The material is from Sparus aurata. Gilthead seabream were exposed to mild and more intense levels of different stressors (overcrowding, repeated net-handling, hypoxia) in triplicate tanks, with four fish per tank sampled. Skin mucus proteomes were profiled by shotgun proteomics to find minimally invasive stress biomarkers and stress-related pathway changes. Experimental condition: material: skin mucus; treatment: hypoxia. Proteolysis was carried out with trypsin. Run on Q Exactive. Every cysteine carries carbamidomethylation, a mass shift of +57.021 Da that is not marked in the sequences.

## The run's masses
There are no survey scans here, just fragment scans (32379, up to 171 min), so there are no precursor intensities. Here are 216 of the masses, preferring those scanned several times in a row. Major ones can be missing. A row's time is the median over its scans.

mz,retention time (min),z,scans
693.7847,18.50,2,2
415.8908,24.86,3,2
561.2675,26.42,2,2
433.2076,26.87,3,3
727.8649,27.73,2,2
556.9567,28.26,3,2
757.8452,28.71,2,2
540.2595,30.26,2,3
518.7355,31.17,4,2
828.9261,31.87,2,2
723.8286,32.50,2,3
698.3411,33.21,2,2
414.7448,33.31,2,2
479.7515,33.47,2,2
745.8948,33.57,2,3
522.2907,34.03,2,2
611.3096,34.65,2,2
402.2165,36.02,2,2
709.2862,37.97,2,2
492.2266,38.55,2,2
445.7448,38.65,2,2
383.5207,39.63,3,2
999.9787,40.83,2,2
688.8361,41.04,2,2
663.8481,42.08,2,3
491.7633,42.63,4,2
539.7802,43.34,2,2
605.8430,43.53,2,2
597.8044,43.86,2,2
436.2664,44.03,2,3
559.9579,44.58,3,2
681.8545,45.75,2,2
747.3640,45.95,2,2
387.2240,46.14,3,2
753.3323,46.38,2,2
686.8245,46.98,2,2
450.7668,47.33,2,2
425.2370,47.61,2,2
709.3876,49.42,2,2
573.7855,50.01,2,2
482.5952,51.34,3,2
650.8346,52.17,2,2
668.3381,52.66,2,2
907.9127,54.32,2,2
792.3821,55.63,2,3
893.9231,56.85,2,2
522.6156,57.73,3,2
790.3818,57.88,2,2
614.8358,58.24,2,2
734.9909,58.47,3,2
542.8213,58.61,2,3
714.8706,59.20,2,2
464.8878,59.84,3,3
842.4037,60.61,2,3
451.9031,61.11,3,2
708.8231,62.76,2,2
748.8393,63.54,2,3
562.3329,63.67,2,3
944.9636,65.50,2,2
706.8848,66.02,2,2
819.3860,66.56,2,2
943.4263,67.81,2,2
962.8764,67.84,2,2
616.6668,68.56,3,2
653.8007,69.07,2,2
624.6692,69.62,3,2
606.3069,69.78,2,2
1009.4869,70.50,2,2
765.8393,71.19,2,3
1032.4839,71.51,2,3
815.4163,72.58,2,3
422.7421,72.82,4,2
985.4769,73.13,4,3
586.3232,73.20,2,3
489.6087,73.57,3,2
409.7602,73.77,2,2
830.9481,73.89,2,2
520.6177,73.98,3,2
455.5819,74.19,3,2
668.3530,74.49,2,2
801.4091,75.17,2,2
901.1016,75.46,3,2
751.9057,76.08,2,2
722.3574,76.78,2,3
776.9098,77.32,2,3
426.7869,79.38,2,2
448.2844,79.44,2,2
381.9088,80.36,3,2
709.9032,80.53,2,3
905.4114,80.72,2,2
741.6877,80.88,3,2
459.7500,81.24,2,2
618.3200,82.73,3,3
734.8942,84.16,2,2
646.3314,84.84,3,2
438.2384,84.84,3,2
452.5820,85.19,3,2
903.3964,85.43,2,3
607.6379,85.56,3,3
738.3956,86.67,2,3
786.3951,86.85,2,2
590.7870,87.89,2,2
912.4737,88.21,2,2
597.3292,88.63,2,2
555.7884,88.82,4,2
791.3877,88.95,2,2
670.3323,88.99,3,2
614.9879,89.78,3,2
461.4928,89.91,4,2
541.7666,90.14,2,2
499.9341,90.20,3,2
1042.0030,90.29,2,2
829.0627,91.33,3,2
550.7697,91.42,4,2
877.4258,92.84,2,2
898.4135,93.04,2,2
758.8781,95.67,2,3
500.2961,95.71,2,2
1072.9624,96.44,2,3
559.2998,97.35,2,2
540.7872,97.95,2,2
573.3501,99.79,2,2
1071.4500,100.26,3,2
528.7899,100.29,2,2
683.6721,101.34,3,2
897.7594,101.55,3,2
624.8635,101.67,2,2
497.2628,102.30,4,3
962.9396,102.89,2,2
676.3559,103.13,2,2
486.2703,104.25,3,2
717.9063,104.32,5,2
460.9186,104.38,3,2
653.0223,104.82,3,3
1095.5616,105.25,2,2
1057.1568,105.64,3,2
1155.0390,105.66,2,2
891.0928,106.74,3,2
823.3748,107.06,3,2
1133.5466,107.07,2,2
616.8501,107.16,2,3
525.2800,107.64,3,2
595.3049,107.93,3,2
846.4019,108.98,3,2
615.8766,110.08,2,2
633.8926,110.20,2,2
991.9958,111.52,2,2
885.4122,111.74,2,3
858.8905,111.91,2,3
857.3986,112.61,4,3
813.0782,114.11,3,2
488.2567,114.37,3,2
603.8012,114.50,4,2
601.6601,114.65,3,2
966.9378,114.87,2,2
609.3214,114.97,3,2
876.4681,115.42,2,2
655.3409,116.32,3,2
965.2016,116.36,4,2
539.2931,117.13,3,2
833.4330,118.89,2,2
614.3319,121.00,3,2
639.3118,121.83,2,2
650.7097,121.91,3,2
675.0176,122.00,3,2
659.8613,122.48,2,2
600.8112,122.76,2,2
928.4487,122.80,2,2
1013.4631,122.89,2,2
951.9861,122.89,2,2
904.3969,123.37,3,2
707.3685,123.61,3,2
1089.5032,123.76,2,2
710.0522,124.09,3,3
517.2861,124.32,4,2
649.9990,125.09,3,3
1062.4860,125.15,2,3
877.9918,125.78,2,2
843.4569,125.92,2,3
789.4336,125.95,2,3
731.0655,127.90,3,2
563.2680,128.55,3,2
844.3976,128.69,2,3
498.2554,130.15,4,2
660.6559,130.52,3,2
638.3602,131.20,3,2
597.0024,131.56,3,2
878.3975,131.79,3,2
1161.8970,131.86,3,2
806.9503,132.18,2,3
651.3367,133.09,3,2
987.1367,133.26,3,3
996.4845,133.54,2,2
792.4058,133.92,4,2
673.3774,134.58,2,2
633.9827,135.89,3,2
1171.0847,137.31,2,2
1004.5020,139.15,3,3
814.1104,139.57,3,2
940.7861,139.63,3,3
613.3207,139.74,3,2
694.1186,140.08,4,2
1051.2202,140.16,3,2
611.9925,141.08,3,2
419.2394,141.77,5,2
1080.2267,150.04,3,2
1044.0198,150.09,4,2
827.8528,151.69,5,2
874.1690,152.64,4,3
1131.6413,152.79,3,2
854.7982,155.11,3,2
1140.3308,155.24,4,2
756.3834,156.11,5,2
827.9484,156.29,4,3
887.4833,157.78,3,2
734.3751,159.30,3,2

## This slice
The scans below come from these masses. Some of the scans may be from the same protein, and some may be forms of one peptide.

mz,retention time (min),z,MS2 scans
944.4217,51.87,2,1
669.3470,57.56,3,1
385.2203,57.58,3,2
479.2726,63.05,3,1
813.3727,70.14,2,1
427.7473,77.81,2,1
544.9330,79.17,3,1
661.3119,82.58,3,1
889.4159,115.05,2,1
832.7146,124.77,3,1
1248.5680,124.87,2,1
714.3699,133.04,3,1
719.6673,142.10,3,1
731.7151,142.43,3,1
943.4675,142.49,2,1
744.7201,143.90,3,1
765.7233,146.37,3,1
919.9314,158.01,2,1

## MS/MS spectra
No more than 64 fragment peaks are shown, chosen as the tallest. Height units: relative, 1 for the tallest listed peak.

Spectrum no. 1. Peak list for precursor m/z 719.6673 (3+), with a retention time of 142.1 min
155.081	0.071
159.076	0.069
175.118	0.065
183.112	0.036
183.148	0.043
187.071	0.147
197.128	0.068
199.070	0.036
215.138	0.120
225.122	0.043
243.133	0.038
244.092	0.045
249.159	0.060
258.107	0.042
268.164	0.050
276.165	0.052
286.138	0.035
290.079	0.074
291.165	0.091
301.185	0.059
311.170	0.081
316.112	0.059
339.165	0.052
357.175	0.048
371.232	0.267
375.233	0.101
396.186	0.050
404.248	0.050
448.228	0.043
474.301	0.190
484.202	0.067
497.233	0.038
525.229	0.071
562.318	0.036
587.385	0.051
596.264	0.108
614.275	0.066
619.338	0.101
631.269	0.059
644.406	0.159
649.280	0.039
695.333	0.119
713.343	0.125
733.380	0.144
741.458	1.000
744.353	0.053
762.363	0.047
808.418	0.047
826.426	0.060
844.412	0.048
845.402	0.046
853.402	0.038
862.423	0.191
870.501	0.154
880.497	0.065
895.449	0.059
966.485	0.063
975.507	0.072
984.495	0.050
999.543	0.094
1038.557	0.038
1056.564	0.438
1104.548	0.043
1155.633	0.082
Fragment annotation: y3 (291.17); y4 (404.25); y6 (562.32); y7 (619.34); y8 (733.38); y9 (862.42); y10 (975.51); y11 (1104.55); b2 (243.13); b6 (649.28); b7 (762.36); y9-H2O (844.41); y9-NH3 (845.40); b2-H2O (225.12); b5-H2O (484.20); b6-H2O (631.27); b7-H2O (744.35); a2 (215.14); IEN-H2O internal (339.17); IEN internal (357.18)
Suggested sequence: EIGSDFLMCEIENGGTLGSK, probability 99%
From: Pyruvate kinase (PKM, A0A671VT28)

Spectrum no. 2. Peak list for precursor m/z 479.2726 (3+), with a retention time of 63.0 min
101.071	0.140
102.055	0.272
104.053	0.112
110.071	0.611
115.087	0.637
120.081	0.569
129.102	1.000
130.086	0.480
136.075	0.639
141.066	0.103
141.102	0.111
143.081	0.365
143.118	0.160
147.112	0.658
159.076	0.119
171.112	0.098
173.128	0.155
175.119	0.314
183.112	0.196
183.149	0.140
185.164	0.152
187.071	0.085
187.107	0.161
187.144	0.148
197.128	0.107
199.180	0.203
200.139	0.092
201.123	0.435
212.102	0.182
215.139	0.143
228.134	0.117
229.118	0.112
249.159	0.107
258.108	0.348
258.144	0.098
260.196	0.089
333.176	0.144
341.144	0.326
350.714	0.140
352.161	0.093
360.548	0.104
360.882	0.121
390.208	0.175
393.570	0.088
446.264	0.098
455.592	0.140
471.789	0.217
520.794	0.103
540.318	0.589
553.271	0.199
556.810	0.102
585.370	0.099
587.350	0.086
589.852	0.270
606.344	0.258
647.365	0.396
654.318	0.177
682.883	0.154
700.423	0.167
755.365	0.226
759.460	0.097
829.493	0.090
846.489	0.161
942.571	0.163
Fragment annotation: y1 (147.11); y3 (333.18); y4 (446.26); y9 (942.57); y9²⁺ (471.79); y10²⁺ (540.32); y11²⁺ (589.85); y11³⁺ (393.57); y12²⁺ (647.37); y13²⁺ (682.88); y13³⁺ (455.59); b2 (143.08); b3 (258.11); y1-H2O (129.10); y1-NH3 (130.09); y2-H2O (258.14); a2 (115.09); DVH internal (352.16); E immonium (102.06); H immonium (110.07)
Suggested sequence: AADVHAVRAVLGEK, probability 99%
From: Pyruvate kinase (PKM, A0A671VT28)

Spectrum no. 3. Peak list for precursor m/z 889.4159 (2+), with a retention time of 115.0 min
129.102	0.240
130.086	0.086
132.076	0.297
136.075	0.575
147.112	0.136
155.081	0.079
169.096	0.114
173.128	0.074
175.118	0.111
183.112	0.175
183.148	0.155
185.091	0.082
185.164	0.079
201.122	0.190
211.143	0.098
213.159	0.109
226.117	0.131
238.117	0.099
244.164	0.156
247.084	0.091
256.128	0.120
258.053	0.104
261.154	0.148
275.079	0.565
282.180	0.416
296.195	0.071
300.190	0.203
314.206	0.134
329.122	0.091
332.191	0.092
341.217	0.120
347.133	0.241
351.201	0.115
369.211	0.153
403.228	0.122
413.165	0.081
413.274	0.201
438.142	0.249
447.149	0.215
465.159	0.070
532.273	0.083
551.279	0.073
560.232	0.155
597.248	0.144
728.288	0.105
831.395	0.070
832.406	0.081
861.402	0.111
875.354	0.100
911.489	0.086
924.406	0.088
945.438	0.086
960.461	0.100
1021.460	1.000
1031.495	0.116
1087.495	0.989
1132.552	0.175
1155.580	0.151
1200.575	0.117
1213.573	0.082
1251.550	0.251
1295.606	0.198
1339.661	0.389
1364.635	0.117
Fragment annotation: y1 (175.12); y8 (861.40); y10 (1087.50); y11 (1200.58); b4 (465.16); b4-H2O (447.15); b5-H2O (560.23)
Suggested sequence: DDFSLIPEGVNGTEER, probability 90%; else NCYPSPLNYYNFPK as its M+1 isotope, probability 5%
More than one peptide fits the precursor and some of the fragments.
From: Dihydropyrimidinase like 2b (DPYSL2, A0A671Z2J7)
Probable co-eluting peptide: LPGTIYTAAEEVEAAGGK, 2+, precursor 888.96. Ions: y1 (147.11); b2 (211.14); y3 (261.15); y4 (332.19); b4 (369.21); y5 (403.23); y6 (532.27); y10 (960.46); y11 (1031.50); y13 (1295.61)

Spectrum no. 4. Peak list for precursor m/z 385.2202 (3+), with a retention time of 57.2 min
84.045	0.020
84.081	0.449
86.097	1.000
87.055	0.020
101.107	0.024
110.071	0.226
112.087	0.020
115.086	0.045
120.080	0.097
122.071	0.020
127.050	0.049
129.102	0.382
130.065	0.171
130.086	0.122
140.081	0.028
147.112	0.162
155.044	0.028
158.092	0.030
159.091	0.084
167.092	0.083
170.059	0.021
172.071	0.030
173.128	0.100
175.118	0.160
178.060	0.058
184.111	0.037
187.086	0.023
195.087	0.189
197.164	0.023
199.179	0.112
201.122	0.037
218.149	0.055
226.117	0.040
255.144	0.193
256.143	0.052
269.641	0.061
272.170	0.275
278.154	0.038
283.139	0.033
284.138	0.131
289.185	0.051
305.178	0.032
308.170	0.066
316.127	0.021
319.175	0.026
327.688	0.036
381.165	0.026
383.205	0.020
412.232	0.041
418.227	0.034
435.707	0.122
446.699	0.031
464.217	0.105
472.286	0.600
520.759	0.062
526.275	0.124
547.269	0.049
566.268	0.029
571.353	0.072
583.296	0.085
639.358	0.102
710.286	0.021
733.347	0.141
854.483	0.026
Fragment annotation: y1 (175.12); y2 (272.17); y4 (472.29); y5 (571.35); y7 (854.48); b2 (172.07); b5 (583.30); y1-NH3 (158.09); y2-NH3 (255.14); b2-NH3 (155.04); b3-NH3 (283.14); b5-NH3 (566.27); PWV internal (383.21); KPW internal (412.23); NKPW internal (526.28); K-NH3 immonium (84.08); L/I immonium (86.10); N immonium (87.06); K immonium (101.11); R-NH3 immonium (112.09); W immonium (159.09)
Suggested sequence: GNKPWVSLPR, probability 99%
From: 40S ribosomal protein S4 (RPS4Y2, A0A671VF40)
Probable co-eluting peptide: LLGHWEEAAK, 3+, precursor 385.20. Ions: y1 (147.11); y2 (218.15); y3 (289.19); y4 (418.23); y5 (547.27); y6 (733.35)

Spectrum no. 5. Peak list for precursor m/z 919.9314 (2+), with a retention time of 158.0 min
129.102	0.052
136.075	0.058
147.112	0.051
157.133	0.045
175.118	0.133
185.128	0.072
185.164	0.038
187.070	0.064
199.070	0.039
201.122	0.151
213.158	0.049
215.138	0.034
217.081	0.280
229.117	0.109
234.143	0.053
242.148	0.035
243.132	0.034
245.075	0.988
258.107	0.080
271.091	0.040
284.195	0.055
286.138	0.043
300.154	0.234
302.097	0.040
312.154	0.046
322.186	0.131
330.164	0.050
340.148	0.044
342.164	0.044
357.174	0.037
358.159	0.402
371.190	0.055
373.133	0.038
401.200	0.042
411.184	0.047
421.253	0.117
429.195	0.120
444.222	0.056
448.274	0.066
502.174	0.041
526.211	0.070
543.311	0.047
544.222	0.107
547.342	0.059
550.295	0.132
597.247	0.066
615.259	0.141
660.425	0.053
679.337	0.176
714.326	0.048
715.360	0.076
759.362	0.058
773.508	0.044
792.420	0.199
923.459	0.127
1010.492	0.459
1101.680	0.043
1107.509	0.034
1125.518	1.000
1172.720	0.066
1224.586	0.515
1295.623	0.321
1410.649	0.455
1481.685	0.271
Fragment annotation: y1 (175.12); y2 (322.19); y3 (421.25); y4 (550.30); y5 (679.34); y6 (792.42); y7 (923.46); y8 (1010.49); y9 (1125.52); y10 (1224.59); y11 (1295.62); y12 (1410.65); y13 (1481.69); b2 (245.08); b3 (358.16); b4 (429.20); b5 (544.22); b6 (615.26); b7 (714.33); y9-H2O (1107.51); b3-H2O (340.15); b4-H2O (411.18); b5-H2O (526.21); b6-H2O (597.25); a2 (217.08); a3 (330.16); LA-CO internal (157.13); LA internal (185.13); AD internal (187.07); EL-CO internal (215.14); EL internal (243.13); ADA internal (258.11); DAV internal (286.14); ADAV internal (357.17); LADA internal (371.19)
Suggested sequence: DELADAVDSMIEEVFR, probability 99%
From: Bleomycin hydrolase (BLMH, A0A671WMG5)
Probable co-eluting peptide: DIATSNLPAFQLSDIATNLLIVTLSK, 3+, precursor 920.18. Ions: y1 (147.11); b2 (229.12); y2 (234.14); b3 (300.15); b4 (401.20); y4 (448.27); y5 (547.34); y6 (660.43); b7 (715.36); y7 (773.51); y10 (1101.68); y11 (1172.72)

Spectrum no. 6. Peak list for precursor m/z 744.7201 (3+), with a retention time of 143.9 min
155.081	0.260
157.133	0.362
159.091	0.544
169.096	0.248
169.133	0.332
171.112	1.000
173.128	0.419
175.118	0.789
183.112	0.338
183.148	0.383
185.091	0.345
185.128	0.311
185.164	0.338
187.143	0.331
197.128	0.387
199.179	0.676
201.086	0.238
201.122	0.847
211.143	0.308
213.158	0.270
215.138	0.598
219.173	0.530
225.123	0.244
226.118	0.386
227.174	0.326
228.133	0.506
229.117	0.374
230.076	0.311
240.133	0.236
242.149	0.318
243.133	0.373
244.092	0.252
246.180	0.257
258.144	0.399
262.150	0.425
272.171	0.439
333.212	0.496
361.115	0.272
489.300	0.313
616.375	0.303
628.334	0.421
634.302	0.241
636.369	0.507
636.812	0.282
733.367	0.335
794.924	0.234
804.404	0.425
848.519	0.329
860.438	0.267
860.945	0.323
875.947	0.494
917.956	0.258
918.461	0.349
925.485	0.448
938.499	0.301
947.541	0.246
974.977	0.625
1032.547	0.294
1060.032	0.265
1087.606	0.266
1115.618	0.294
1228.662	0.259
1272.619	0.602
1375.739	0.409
Fragment annotation: y2 (246.18); y3 (333.21); y5 (489.30); y6 (636.37); y8 (848.52); y11 (1228.66); y12 (1375.74); y14²⁺ (794.92); y15²⁺ (860.44); y16²⁺ (917.96); y17²⁺ (974.98); y19²⁺ (1060.03); b2 (171.11); NDM internal (361.12); y15²⁺+i (860.95); y16²⁺+i (918.46)
Suggested sequence: LGINDMNVFNHELVFGVSVK, probability 99%
From: Bleomycin hydrolase (BLMH, A0A671WMG5)

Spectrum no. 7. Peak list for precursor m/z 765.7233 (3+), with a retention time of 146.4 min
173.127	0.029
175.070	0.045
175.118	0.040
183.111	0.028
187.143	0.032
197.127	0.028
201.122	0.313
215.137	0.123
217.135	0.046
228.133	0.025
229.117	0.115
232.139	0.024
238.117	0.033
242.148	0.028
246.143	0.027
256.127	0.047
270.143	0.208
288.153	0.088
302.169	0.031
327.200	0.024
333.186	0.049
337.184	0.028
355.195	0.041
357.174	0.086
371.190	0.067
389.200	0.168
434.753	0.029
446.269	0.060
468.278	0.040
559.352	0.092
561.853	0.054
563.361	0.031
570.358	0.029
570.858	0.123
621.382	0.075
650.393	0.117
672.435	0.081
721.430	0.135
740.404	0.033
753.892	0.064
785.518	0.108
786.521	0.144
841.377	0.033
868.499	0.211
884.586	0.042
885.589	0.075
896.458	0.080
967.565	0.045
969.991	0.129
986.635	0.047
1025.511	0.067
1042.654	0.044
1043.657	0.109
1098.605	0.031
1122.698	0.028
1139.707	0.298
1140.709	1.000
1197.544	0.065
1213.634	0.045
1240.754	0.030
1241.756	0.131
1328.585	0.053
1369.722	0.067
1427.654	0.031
Fragment annotation: y4 (563.36); y5 (650.39); y6 (721.43); y7 (868.50); y7²⁺ (434.75); y8 (967.57); y9 (1098.61); y10 (1213.63); y12 (1369.72); y13²⁺ (753.89); y16²⁺ (896.46); y17²⁺ (969.99); b2 (229.12); b3 (357.17); b11 (1197.54); b12 (1328.59); b13 (1427.65); y18-NH3²⁺ (1025.51); a2 (201.12)
Suggested sequence: DLQFGVEHGVDMVFASFIRK, probability 99%
From: Pyruvate kinase (PKM, A0A671VT28)

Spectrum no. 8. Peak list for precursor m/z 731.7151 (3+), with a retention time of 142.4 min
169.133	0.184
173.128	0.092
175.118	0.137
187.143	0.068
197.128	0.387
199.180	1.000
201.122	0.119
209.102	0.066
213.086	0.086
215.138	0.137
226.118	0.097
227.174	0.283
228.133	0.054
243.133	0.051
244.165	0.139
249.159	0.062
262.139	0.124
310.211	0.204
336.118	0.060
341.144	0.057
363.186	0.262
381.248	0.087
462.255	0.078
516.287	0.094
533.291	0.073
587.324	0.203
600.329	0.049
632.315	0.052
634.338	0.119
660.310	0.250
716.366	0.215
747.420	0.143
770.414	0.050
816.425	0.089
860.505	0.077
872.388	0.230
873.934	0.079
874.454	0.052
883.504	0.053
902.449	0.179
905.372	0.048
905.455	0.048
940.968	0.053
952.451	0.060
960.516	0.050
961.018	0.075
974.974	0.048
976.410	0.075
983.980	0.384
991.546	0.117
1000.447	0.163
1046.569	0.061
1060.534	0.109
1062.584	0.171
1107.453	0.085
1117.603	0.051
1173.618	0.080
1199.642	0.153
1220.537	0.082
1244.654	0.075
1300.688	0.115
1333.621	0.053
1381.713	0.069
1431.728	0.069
Fragment annotation: y2 (262.14); y3 (363.19); y4 (462.26); y5 (533.29); y6 (634.34); y7 (747.42); y8 (860.51); y9 (991.55); y10 (1062.58); y11 (1199.64); y11²⁺ (600.33); y12 (1300.69); y13 (1431.73); y13²⁺ (716.37); y15²⁺ (816.43); y16²⁺ (873.93); y17²⁺ (902.45); y18²⁺ (983.98); b2 (227.17); b12 (1333.62); y18-H2O²⁺ (974.97); a2 (199.18); SL-CO internal (173.13); LT-CO internal (187.14); LT-H2O internal (197.13); SL internal (201.12); HA internal (209.10); LT internal (215.14); YGD internal (336.12)
Suggested sequence: LIYGDSLMTHAMILTAVTDK, probability 99%
From: Bleomycin hydrolase (BLMH, A0A671WMG5)
Probable co-eluting peptide: TCRLEPDQPQSIIHALGSSLEANLNR, 4+, precursor 730.62. Ions: y1 (175.12); y4 (516.29); y5 (587.32); b5 (660.31); b7 (872.39); b8 (1000.45); y10 (1060.53); y11 (1173.62); y12 (1244.65); y13 (1381.71)

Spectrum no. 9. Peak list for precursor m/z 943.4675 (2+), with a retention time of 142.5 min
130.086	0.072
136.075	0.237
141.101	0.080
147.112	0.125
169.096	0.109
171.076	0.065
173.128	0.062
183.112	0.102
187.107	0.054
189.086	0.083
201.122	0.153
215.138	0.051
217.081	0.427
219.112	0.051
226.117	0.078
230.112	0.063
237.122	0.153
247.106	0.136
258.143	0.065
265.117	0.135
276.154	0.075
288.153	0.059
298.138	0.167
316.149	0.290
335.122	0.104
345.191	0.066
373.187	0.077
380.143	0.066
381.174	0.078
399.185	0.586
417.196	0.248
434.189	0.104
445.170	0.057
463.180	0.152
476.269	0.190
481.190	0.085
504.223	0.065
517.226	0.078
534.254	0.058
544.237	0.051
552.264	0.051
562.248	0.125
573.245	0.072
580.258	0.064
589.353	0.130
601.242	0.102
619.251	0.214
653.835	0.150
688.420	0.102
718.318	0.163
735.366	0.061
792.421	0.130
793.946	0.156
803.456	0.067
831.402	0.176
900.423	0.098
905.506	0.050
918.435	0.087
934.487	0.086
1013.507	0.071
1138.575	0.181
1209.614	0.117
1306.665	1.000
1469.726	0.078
Fragment annotation: y1 (147.11); y2 (276.15); y4 (476.27); y5 (589.35); y6 (688.42); y8 (934.49); y10 (1138.58); y11 (1209.61); y12 (1306.67); y12²⁺ (653.84); y13 (1469.73); y13²⁺ (735.37); b2 (217.08); b3 (316.15); b4 (417.20); b5 (580.26); y1-NH3 (130.09); y2-H2O (258.14); b3-H2O (298.14); b4-H2O (399.19); b5-H2O (562.25); a2 (189.09); a3 (288.15); a5 (552.26); PA-CO internal (141.10); PA internal (169.10); VT-CO internal (173.13); VT-H2O internal (183.11); VT internal (201.12); PAG internal (226.12); TY-CO internal (237.12); TY-H2O internal (247.11); TY internal (265.12); PAGF internal (373.19); PAGFM internal (504.22); PAGFMD internal (619.25); Y immonium (136.08)
Suggested sequence: TDVTYPAGFMDVISIEK, probability 99%
From: 40S ribosomal protein S4 (RPS4Y2, A0A671VF40)

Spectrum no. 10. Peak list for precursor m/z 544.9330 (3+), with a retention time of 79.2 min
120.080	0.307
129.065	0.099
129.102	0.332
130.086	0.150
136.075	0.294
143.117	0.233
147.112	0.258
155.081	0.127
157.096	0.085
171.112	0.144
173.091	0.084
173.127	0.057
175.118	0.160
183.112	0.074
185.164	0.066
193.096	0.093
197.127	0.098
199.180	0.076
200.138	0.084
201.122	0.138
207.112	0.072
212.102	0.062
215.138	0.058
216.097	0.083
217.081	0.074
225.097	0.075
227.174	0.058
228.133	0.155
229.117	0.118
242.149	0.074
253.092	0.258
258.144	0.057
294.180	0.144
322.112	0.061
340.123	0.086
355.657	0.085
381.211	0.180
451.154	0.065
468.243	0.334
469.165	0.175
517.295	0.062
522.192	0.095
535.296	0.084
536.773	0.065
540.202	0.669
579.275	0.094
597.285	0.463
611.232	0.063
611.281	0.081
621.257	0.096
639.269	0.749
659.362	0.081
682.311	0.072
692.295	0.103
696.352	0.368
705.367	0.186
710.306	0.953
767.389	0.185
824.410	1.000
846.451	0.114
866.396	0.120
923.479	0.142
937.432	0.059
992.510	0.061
Fragment annotation: y1 (147.11); y2 (294.18); y3 (381.21); y4 (468.24); y5 (597.29); y6 (696.35); y7 (767.39); y8 (824.41); y9 (923.48); b2 (253.09); b3 (340.12); b4 (469.17); b5 (540.20); b6 (639.27); b7 (710.31); b7²⁺ (355.66); b9 (866.40); b10 (937.43); y1-H2O (129.10); y1-NH3 (130.09); y5-H2O (579.28); b3-H2O (322.11); b4-H2O (451.15); b5-H2O (522.19); b6-H2O (621.26); b7-H2O (692.30); a2 (225.10); a7 (682.31); GA internal (129.07); AV-CO internal (143.12); VG internal (157.10); AV internal (171.11); VE-CO internal (201.12); SE internal (217.08); AVG internal (228.13); VE internal (229.12); AVA internal (242.15); F immonium (120.08)
Suggested sequence: DHSEAVAVGAVESSFK, probability 99%
From: Pyruvate kinase (PKM, A0A671VT28)

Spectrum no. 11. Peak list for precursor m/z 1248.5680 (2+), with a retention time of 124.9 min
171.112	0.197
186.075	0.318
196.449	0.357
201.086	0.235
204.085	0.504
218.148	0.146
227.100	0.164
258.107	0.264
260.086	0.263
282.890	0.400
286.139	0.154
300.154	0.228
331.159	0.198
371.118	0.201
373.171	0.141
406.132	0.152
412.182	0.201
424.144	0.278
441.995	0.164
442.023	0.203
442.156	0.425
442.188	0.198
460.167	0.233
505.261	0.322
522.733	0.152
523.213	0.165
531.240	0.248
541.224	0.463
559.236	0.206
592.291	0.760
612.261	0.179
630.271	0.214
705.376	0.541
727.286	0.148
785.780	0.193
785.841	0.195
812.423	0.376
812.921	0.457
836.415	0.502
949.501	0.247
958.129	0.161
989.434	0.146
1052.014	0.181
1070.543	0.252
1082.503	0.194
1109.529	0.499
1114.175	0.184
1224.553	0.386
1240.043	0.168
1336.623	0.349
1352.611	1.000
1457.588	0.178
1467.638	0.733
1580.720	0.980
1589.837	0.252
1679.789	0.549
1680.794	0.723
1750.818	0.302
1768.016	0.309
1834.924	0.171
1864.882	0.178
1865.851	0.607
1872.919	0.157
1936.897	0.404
Fragment annotation: y2 (218.15); y5 (505.26); y6 (592.29); y7 (705.38); b2 (201.09); b3 (258.11); b5 (460.17); b6 (559.24); b7 (630.27); b5-H2O (442.16); b6-H2O (541.22); b7-H2O (612.26); b8-NH3 (727.29); a6 (531.24); precursor-NH3²⁺ (1240.04); GSD internal (260.09); DVA internal (286.14); SDVA internal (373.17)
Suggested sequence: AEGSDVANAVLDGADCVM(ox)LSGETAK, probability 90%
From: a variant or close relative of Pyruvate kinase (PKM, A0A671VT28)

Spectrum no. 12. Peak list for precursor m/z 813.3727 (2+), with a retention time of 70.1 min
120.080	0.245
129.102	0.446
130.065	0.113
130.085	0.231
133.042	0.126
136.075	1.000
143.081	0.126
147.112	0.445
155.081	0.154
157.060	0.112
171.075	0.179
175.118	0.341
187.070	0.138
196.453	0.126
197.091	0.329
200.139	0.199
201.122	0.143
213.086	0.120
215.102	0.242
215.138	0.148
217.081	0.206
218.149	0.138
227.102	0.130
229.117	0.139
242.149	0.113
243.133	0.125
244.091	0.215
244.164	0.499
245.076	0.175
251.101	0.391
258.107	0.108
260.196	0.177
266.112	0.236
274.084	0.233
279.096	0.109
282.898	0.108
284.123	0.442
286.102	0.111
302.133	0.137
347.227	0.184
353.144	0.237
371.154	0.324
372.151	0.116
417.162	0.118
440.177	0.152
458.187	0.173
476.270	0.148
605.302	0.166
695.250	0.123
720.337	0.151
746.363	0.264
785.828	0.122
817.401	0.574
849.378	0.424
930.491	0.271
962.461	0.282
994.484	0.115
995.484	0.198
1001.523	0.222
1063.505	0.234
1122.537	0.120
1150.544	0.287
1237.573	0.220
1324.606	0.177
Fragment annotation: y1 (147.11); y2 (260.20); y3 (347.23); y4 (476.27); y6 (720.34); y7 (849.38); y8 (962.46); y9 (1063.51); y10 (1150.54); y11 (1237.57); y12 (1324.61); b2 (215.10); b3 (302.13); y1-H2O (129.10); y1-NH3 (130.09); b2-H2O (197.09); b3-H2O (284.12); b4-H2O (371.15); b5-H2O (458.19)
Suggested sequence: (ac)-ATSSSSTLEEDESLK, probability 99%
From: Protein kinase, cAMP-dependent, regulatory, type I, beta (PRKAR1B, A0A671Y5V5)

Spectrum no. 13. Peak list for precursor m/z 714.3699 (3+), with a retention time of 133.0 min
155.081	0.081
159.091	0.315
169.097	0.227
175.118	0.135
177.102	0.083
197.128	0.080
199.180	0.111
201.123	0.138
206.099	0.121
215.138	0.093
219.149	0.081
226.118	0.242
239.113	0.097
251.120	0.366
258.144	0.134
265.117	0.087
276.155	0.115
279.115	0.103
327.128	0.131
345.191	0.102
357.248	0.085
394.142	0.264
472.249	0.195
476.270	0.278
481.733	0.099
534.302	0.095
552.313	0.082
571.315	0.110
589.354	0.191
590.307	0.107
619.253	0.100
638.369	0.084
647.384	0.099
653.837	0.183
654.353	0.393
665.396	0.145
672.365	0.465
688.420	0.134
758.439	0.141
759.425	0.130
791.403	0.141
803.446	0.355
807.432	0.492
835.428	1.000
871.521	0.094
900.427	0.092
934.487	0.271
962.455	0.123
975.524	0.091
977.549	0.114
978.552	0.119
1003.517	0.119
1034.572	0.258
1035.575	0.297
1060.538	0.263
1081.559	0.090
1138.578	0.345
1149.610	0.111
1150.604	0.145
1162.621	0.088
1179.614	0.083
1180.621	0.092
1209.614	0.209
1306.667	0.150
Compared with scan 9, the neutral mass is about 255.17 Da heavier. Recurring here: that scan's y4, y5, y6, y8, y10, y11, y12 and y12²⁺. Shifted by that mass: scan 9's b2 to 472.25 (b4 here), b3 to 571.32 (b5 here), b4 to 672.37 (b6 here), b5 to 835.43 (b7 here).
Fragment annotation: y2 (276.16); y4 (476.27); y5 (589.35); y6 (688.42); y7 (803.45); y8 (934.49); y9 (1081.56); y10 (1138.58); y11 (1209.61); y12 (1306.67); y12²⁺ (653.84); b4 (472.25); b5 (571.32); b6 (672.37); b7 (835.43); b9 (1003.52); b10 (1060.54); y2-H2O (258.14); b6-H2O (654.35); a7 (807.43); a9 (975.52); PA internal (169.10); VT internal (201.12); PAG internal (226.12); FM-CO internal (251.12); TY internal (265.12); FM internal (279.12); FMD internal (394.14); PAGFMD internal (619.25)
Suggested sequence: VRTDVTYPAGFMDVISIEK, probability 99%
From: 40S ribosomal protein S4 (RPS4Y2, A0A671VF40)

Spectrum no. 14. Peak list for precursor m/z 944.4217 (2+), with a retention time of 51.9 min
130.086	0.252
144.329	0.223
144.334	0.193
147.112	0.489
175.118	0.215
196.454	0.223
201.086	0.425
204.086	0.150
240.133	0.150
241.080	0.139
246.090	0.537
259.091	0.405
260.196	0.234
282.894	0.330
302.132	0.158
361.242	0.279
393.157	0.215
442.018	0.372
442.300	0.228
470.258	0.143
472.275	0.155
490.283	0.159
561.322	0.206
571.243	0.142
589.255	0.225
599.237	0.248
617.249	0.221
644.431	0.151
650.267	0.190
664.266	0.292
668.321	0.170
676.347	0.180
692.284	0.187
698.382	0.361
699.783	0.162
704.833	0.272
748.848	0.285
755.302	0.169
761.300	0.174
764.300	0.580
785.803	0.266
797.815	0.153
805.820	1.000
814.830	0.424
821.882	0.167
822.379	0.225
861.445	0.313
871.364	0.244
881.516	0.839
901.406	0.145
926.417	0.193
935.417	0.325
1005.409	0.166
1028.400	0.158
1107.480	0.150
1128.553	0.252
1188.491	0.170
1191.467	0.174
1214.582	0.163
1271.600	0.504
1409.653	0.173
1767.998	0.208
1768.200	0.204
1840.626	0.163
Fragment annotation: y1 (147.11); y2 (260.20); y3 (361.24); y4 (490.28); y5 (561.32); y6 (698.38); y7 (861.45); y10 (1214.58); y11 (1271.60); y12²⁺ (704.83); y14²⁺ (821.88); b2 (246.09); b3 (393.16); b5 (617.25); b7 (761.30); b11²⁺ (664.27); b12²⁺ (699.78); b13²⁺ (764.30); b14²⁺ (814.83); b15²⁺ (871.36); y1-NH3 (130.09); y4-H2O (472.28); b5-H2O (599.24); b13-H2O²⁺ (755.30); b14-H2O²⁺ (805.82); a5 (589.26); precursor-H2O²⁺ (935.42); AE internal (201.09); AET internal (302.13); y14²⁺+i (822.38)
Suggested sequence: MNFSHGSHEYHAETIK, probability 99%
From: Pyruvate kinase (PKM, A0A671VT28)

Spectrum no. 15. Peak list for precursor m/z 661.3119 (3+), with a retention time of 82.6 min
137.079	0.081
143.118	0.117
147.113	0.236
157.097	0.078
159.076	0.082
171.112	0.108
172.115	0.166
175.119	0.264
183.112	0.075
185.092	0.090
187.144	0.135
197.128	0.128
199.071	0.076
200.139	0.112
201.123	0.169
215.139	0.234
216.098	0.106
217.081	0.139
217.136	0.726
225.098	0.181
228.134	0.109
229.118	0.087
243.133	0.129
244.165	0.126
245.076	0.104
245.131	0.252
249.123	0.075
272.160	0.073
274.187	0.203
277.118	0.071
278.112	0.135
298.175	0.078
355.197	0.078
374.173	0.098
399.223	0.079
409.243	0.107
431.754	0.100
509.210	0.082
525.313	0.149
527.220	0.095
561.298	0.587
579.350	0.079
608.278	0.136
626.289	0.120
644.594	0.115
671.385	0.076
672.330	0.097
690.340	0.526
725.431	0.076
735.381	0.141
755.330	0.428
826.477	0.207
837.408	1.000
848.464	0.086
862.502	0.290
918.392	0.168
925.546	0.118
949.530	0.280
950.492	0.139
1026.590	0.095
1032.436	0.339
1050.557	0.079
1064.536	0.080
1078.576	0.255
Fragment annotation: y1 (175.12); y2 (274.19); y5 (561.30); y6 (690.34); y7 (837.41); y8 (950.49); y9 (1064.54); b2 (225.10); b5 (527.22); b6 (626.29); b7 (755.33); b8 (918.39); b9 (1032.44); y6-H2O (672.33); b5-H2O (509.21); b6-H2O (608.28); GT internal (159.08); TV-H2O internal (183.11); NI-CO internal (200.14); TV internal (201.12); NI internal (228.13); VE internal (229.12); FE-CO internal (249.12); FE internal (277.12); YN internal (278.11)
Suggested sequence: SHNSTVEYNIFEGTEVR, probability 99%
From: Dihydropyrimidinase like 2b (DPYSL2, A0A671Z2J7)

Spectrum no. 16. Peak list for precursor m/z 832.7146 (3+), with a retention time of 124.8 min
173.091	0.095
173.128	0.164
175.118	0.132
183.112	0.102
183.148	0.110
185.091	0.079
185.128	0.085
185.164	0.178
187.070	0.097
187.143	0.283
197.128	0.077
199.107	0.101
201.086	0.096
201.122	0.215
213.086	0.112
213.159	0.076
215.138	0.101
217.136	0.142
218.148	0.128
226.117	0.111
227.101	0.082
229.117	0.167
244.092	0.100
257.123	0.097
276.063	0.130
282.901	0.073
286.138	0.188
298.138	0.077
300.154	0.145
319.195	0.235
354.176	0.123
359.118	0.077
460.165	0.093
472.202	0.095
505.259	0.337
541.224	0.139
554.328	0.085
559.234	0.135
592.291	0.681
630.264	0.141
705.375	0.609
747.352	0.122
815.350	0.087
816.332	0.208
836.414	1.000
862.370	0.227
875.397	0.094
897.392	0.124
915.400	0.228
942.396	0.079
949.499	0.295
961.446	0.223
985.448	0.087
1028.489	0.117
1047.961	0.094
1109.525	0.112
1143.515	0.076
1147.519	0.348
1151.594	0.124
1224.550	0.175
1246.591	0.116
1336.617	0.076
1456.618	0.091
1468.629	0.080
The same neutral mass as scan 11, in a different charge state and at about the same time. Shared peaks include that scan's b2, b5, b6, b7, y2, y5, y6 and y7.
Fragment annotation: y2 (218.15); y3 (319.20); y5 (505.26); y6 (592.29); y7 (705.38); b2 (201.09); b5 (460.17); b6 (559.23); b7 (630.26); b9 (815.35); y2-NH3 (201.12); b6-H2O (541.22); b10-NH3 (897.39); a2 (173.09); DGA internal (244.09); ANA internal (257.12); DVA internal (286.14); DGAD internal (359.12)
Suggested sequence: AEGSDVANAVLDGADCVM(ox)LSGETAK, probability 90%
From: a variant or close relative of Pyruvate kinase (PKM, A0A671VT28)

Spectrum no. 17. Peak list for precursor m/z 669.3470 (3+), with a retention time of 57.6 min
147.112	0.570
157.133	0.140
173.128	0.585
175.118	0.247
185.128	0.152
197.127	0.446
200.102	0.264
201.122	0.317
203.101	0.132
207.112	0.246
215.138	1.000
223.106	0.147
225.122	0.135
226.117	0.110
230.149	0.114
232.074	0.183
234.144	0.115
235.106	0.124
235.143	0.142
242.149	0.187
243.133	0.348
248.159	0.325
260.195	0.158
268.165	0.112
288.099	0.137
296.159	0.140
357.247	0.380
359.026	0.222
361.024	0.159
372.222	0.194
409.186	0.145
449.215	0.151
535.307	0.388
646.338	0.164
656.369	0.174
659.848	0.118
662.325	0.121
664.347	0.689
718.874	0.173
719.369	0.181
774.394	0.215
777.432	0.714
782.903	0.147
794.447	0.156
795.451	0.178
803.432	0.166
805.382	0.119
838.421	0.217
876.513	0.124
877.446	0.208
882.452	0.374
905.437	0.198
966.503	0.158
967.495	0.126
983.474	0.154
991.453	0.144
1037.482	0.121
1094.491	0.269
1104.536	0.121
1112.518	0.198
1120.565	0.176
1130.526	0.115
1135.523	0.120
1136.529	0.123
Fragment annotation: y1 (147.11); y2 (248.16); y5 (535.31); y6 (664.35); y7 (777.43); y10 (1120.57); y13²⁺ (718.87); y14²⁺ (782.90); y16²⁺ (882.45); b2 (243.13); b10 (1130.53); y2-H2O (230.15); y6-H2O (646.34); y14-NH3²⁺ (774.39); y15-NH3²⁺ (838.42); b2-H2O (225.12); b3-H2O (296.16); b9-H2O (983.47); b10-H2O (1112.52); a2 (215.14); LA-CO internal (157.13); SL-CO internal (173.13); LA internal (185.13); AQ internal (200.10); SL internal (201.12); y13²⁺+i (719.37)
Suggested sequence: ELAQQSTKDEVIESSLTK, probability 99%
From: Arf-GAP with coiled-coil, ANK repeat and PH domain-containing protein (ACAP2, A0A671Z3J4)

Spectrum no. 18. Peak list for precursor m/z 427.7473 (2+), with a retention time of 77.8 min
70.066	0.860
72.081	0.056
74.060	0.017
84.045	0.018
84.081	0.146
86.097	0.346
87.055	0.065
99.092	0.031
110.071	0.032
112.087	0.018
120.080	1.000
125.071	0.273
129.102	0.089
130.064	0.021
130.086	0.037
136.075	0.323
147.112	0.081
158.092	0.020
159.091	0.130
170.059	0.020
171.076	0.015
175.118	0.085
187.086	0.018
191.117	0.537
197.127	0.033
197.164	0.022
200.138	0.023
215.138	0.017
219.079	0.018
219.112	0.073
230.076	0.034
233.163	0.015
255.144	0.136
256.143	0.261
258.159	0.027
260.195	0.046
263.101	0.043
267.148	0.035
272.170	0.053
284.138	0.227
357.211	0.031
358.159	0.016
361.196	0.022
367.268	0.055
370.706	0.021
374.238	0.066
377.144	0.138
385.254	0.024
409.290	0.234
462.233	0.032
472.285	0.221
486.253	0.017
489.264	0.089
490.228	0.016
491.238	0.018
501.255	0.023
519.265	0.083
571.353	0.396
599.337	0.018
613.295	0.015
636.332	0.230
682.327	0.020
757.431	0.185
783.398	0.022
Compared with scan 4, the neutral mass is about 299.16 Da lighter. Shared peaks include that scan's y1, y2, y4 and y5. Moved by the same mass: that scan's b5 to 284.14 (b2 here).
Fragment annotation: y1 (175.12); y2 (272.17); y3 (385.25); y4 (472.29); y5 (571.35); y6 (757.43); b2 (284.14); y1-NH3 (158.09); y2-NH3 (255.14); y6-NH3²⁺ (370.71); a2 (256.14); P immonium (70.07); V immonium (72.08); L/I immonium (86.10); R-NH3 immonium (112.09); W immonium (159.09)
Suggested sequence: PWVSLPR, probability 99%
From: 40S ribosomal protein S4 (RPS4Y2, A0A671VF40)

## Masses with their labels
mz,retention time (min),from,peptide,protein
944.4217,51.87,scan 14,MNFSHGSHEYHAETIK,PKM
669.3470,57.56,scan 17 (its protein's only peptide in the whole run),ELAQQSTKDEVIESSLTK,ACAP2 (rests on one peptide)
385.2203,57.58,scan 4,GNKPWVSLPR,RPS4Y2
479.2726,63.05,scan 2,AADVHAVRAVLGEK,PKM
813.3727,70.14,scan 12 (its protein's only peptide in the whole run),(ac)-ATSSSSTLEEDESLK,PRKAR1B (rests on one peptide)
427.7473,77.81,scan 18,PWVSLPR,RPS4Y2
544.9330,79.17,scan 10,DHSEAVAVGAVESSFK,PKM
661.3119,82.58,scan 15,SHNSTVEYNIFEGTEVR,DPYSL2
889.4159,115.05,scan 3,DDFSLIPEGVNGTEER,DPYSL2
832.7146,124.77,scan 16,AEGSDVANAVLDGADCVM(ox)LSGETAK,a variant or close relative of PKM
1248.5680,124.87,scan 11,AEGSDVANAVLDGADCVM(ox)LSGETAK,a variant or close relative of PKM
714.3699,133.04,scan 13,VRTDVTYPAGFMDVISIEK,RPS4Y2
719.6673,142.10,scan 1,EIGSDFLMCEIENGGTLGSK,PKM
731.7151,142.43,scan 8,LIYGDSLMTHAMILTAVTDK,BLMH
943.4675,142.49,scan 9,TDVTYPAGFMDVISIEK,RPS4Y2
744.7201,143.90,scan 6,LGINDMNVFNHELVFGVSVK,BLMH
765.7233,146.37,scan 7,DLQFGVEHGVDMVFASFIRK,PKM
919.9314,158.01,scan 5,DELADAVDSMIEEVFR,BLMH

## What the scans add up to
- Scans 1, 2, 7, 10, 11, 14 and 16: 6 peptides of Pyruvate kinase (PKM, A0A671VT28) or of its close relatives.
- Scans 3 and 15: 2 peptides of Dihydropyrimidinase like 2b (DPYSL2, A0A671Z2J7). These scans cover residues 431-446 and 509-525 of its 658 residues.
- Scans 4, 9, 13 and 18: 4 peptides of 40S ribosomal protein S4 (RPS4Y2, A0A671VF40). These scans cover residues 76-94 and 231-240 of its 263 residues.
- Scans 5, 6 and 8: 3 peptides of Bleomycin hydrolase (BLMH, A0A671WMG5). These scans cover residues 202-217, 335-354 and 362-381 of its 452 residues.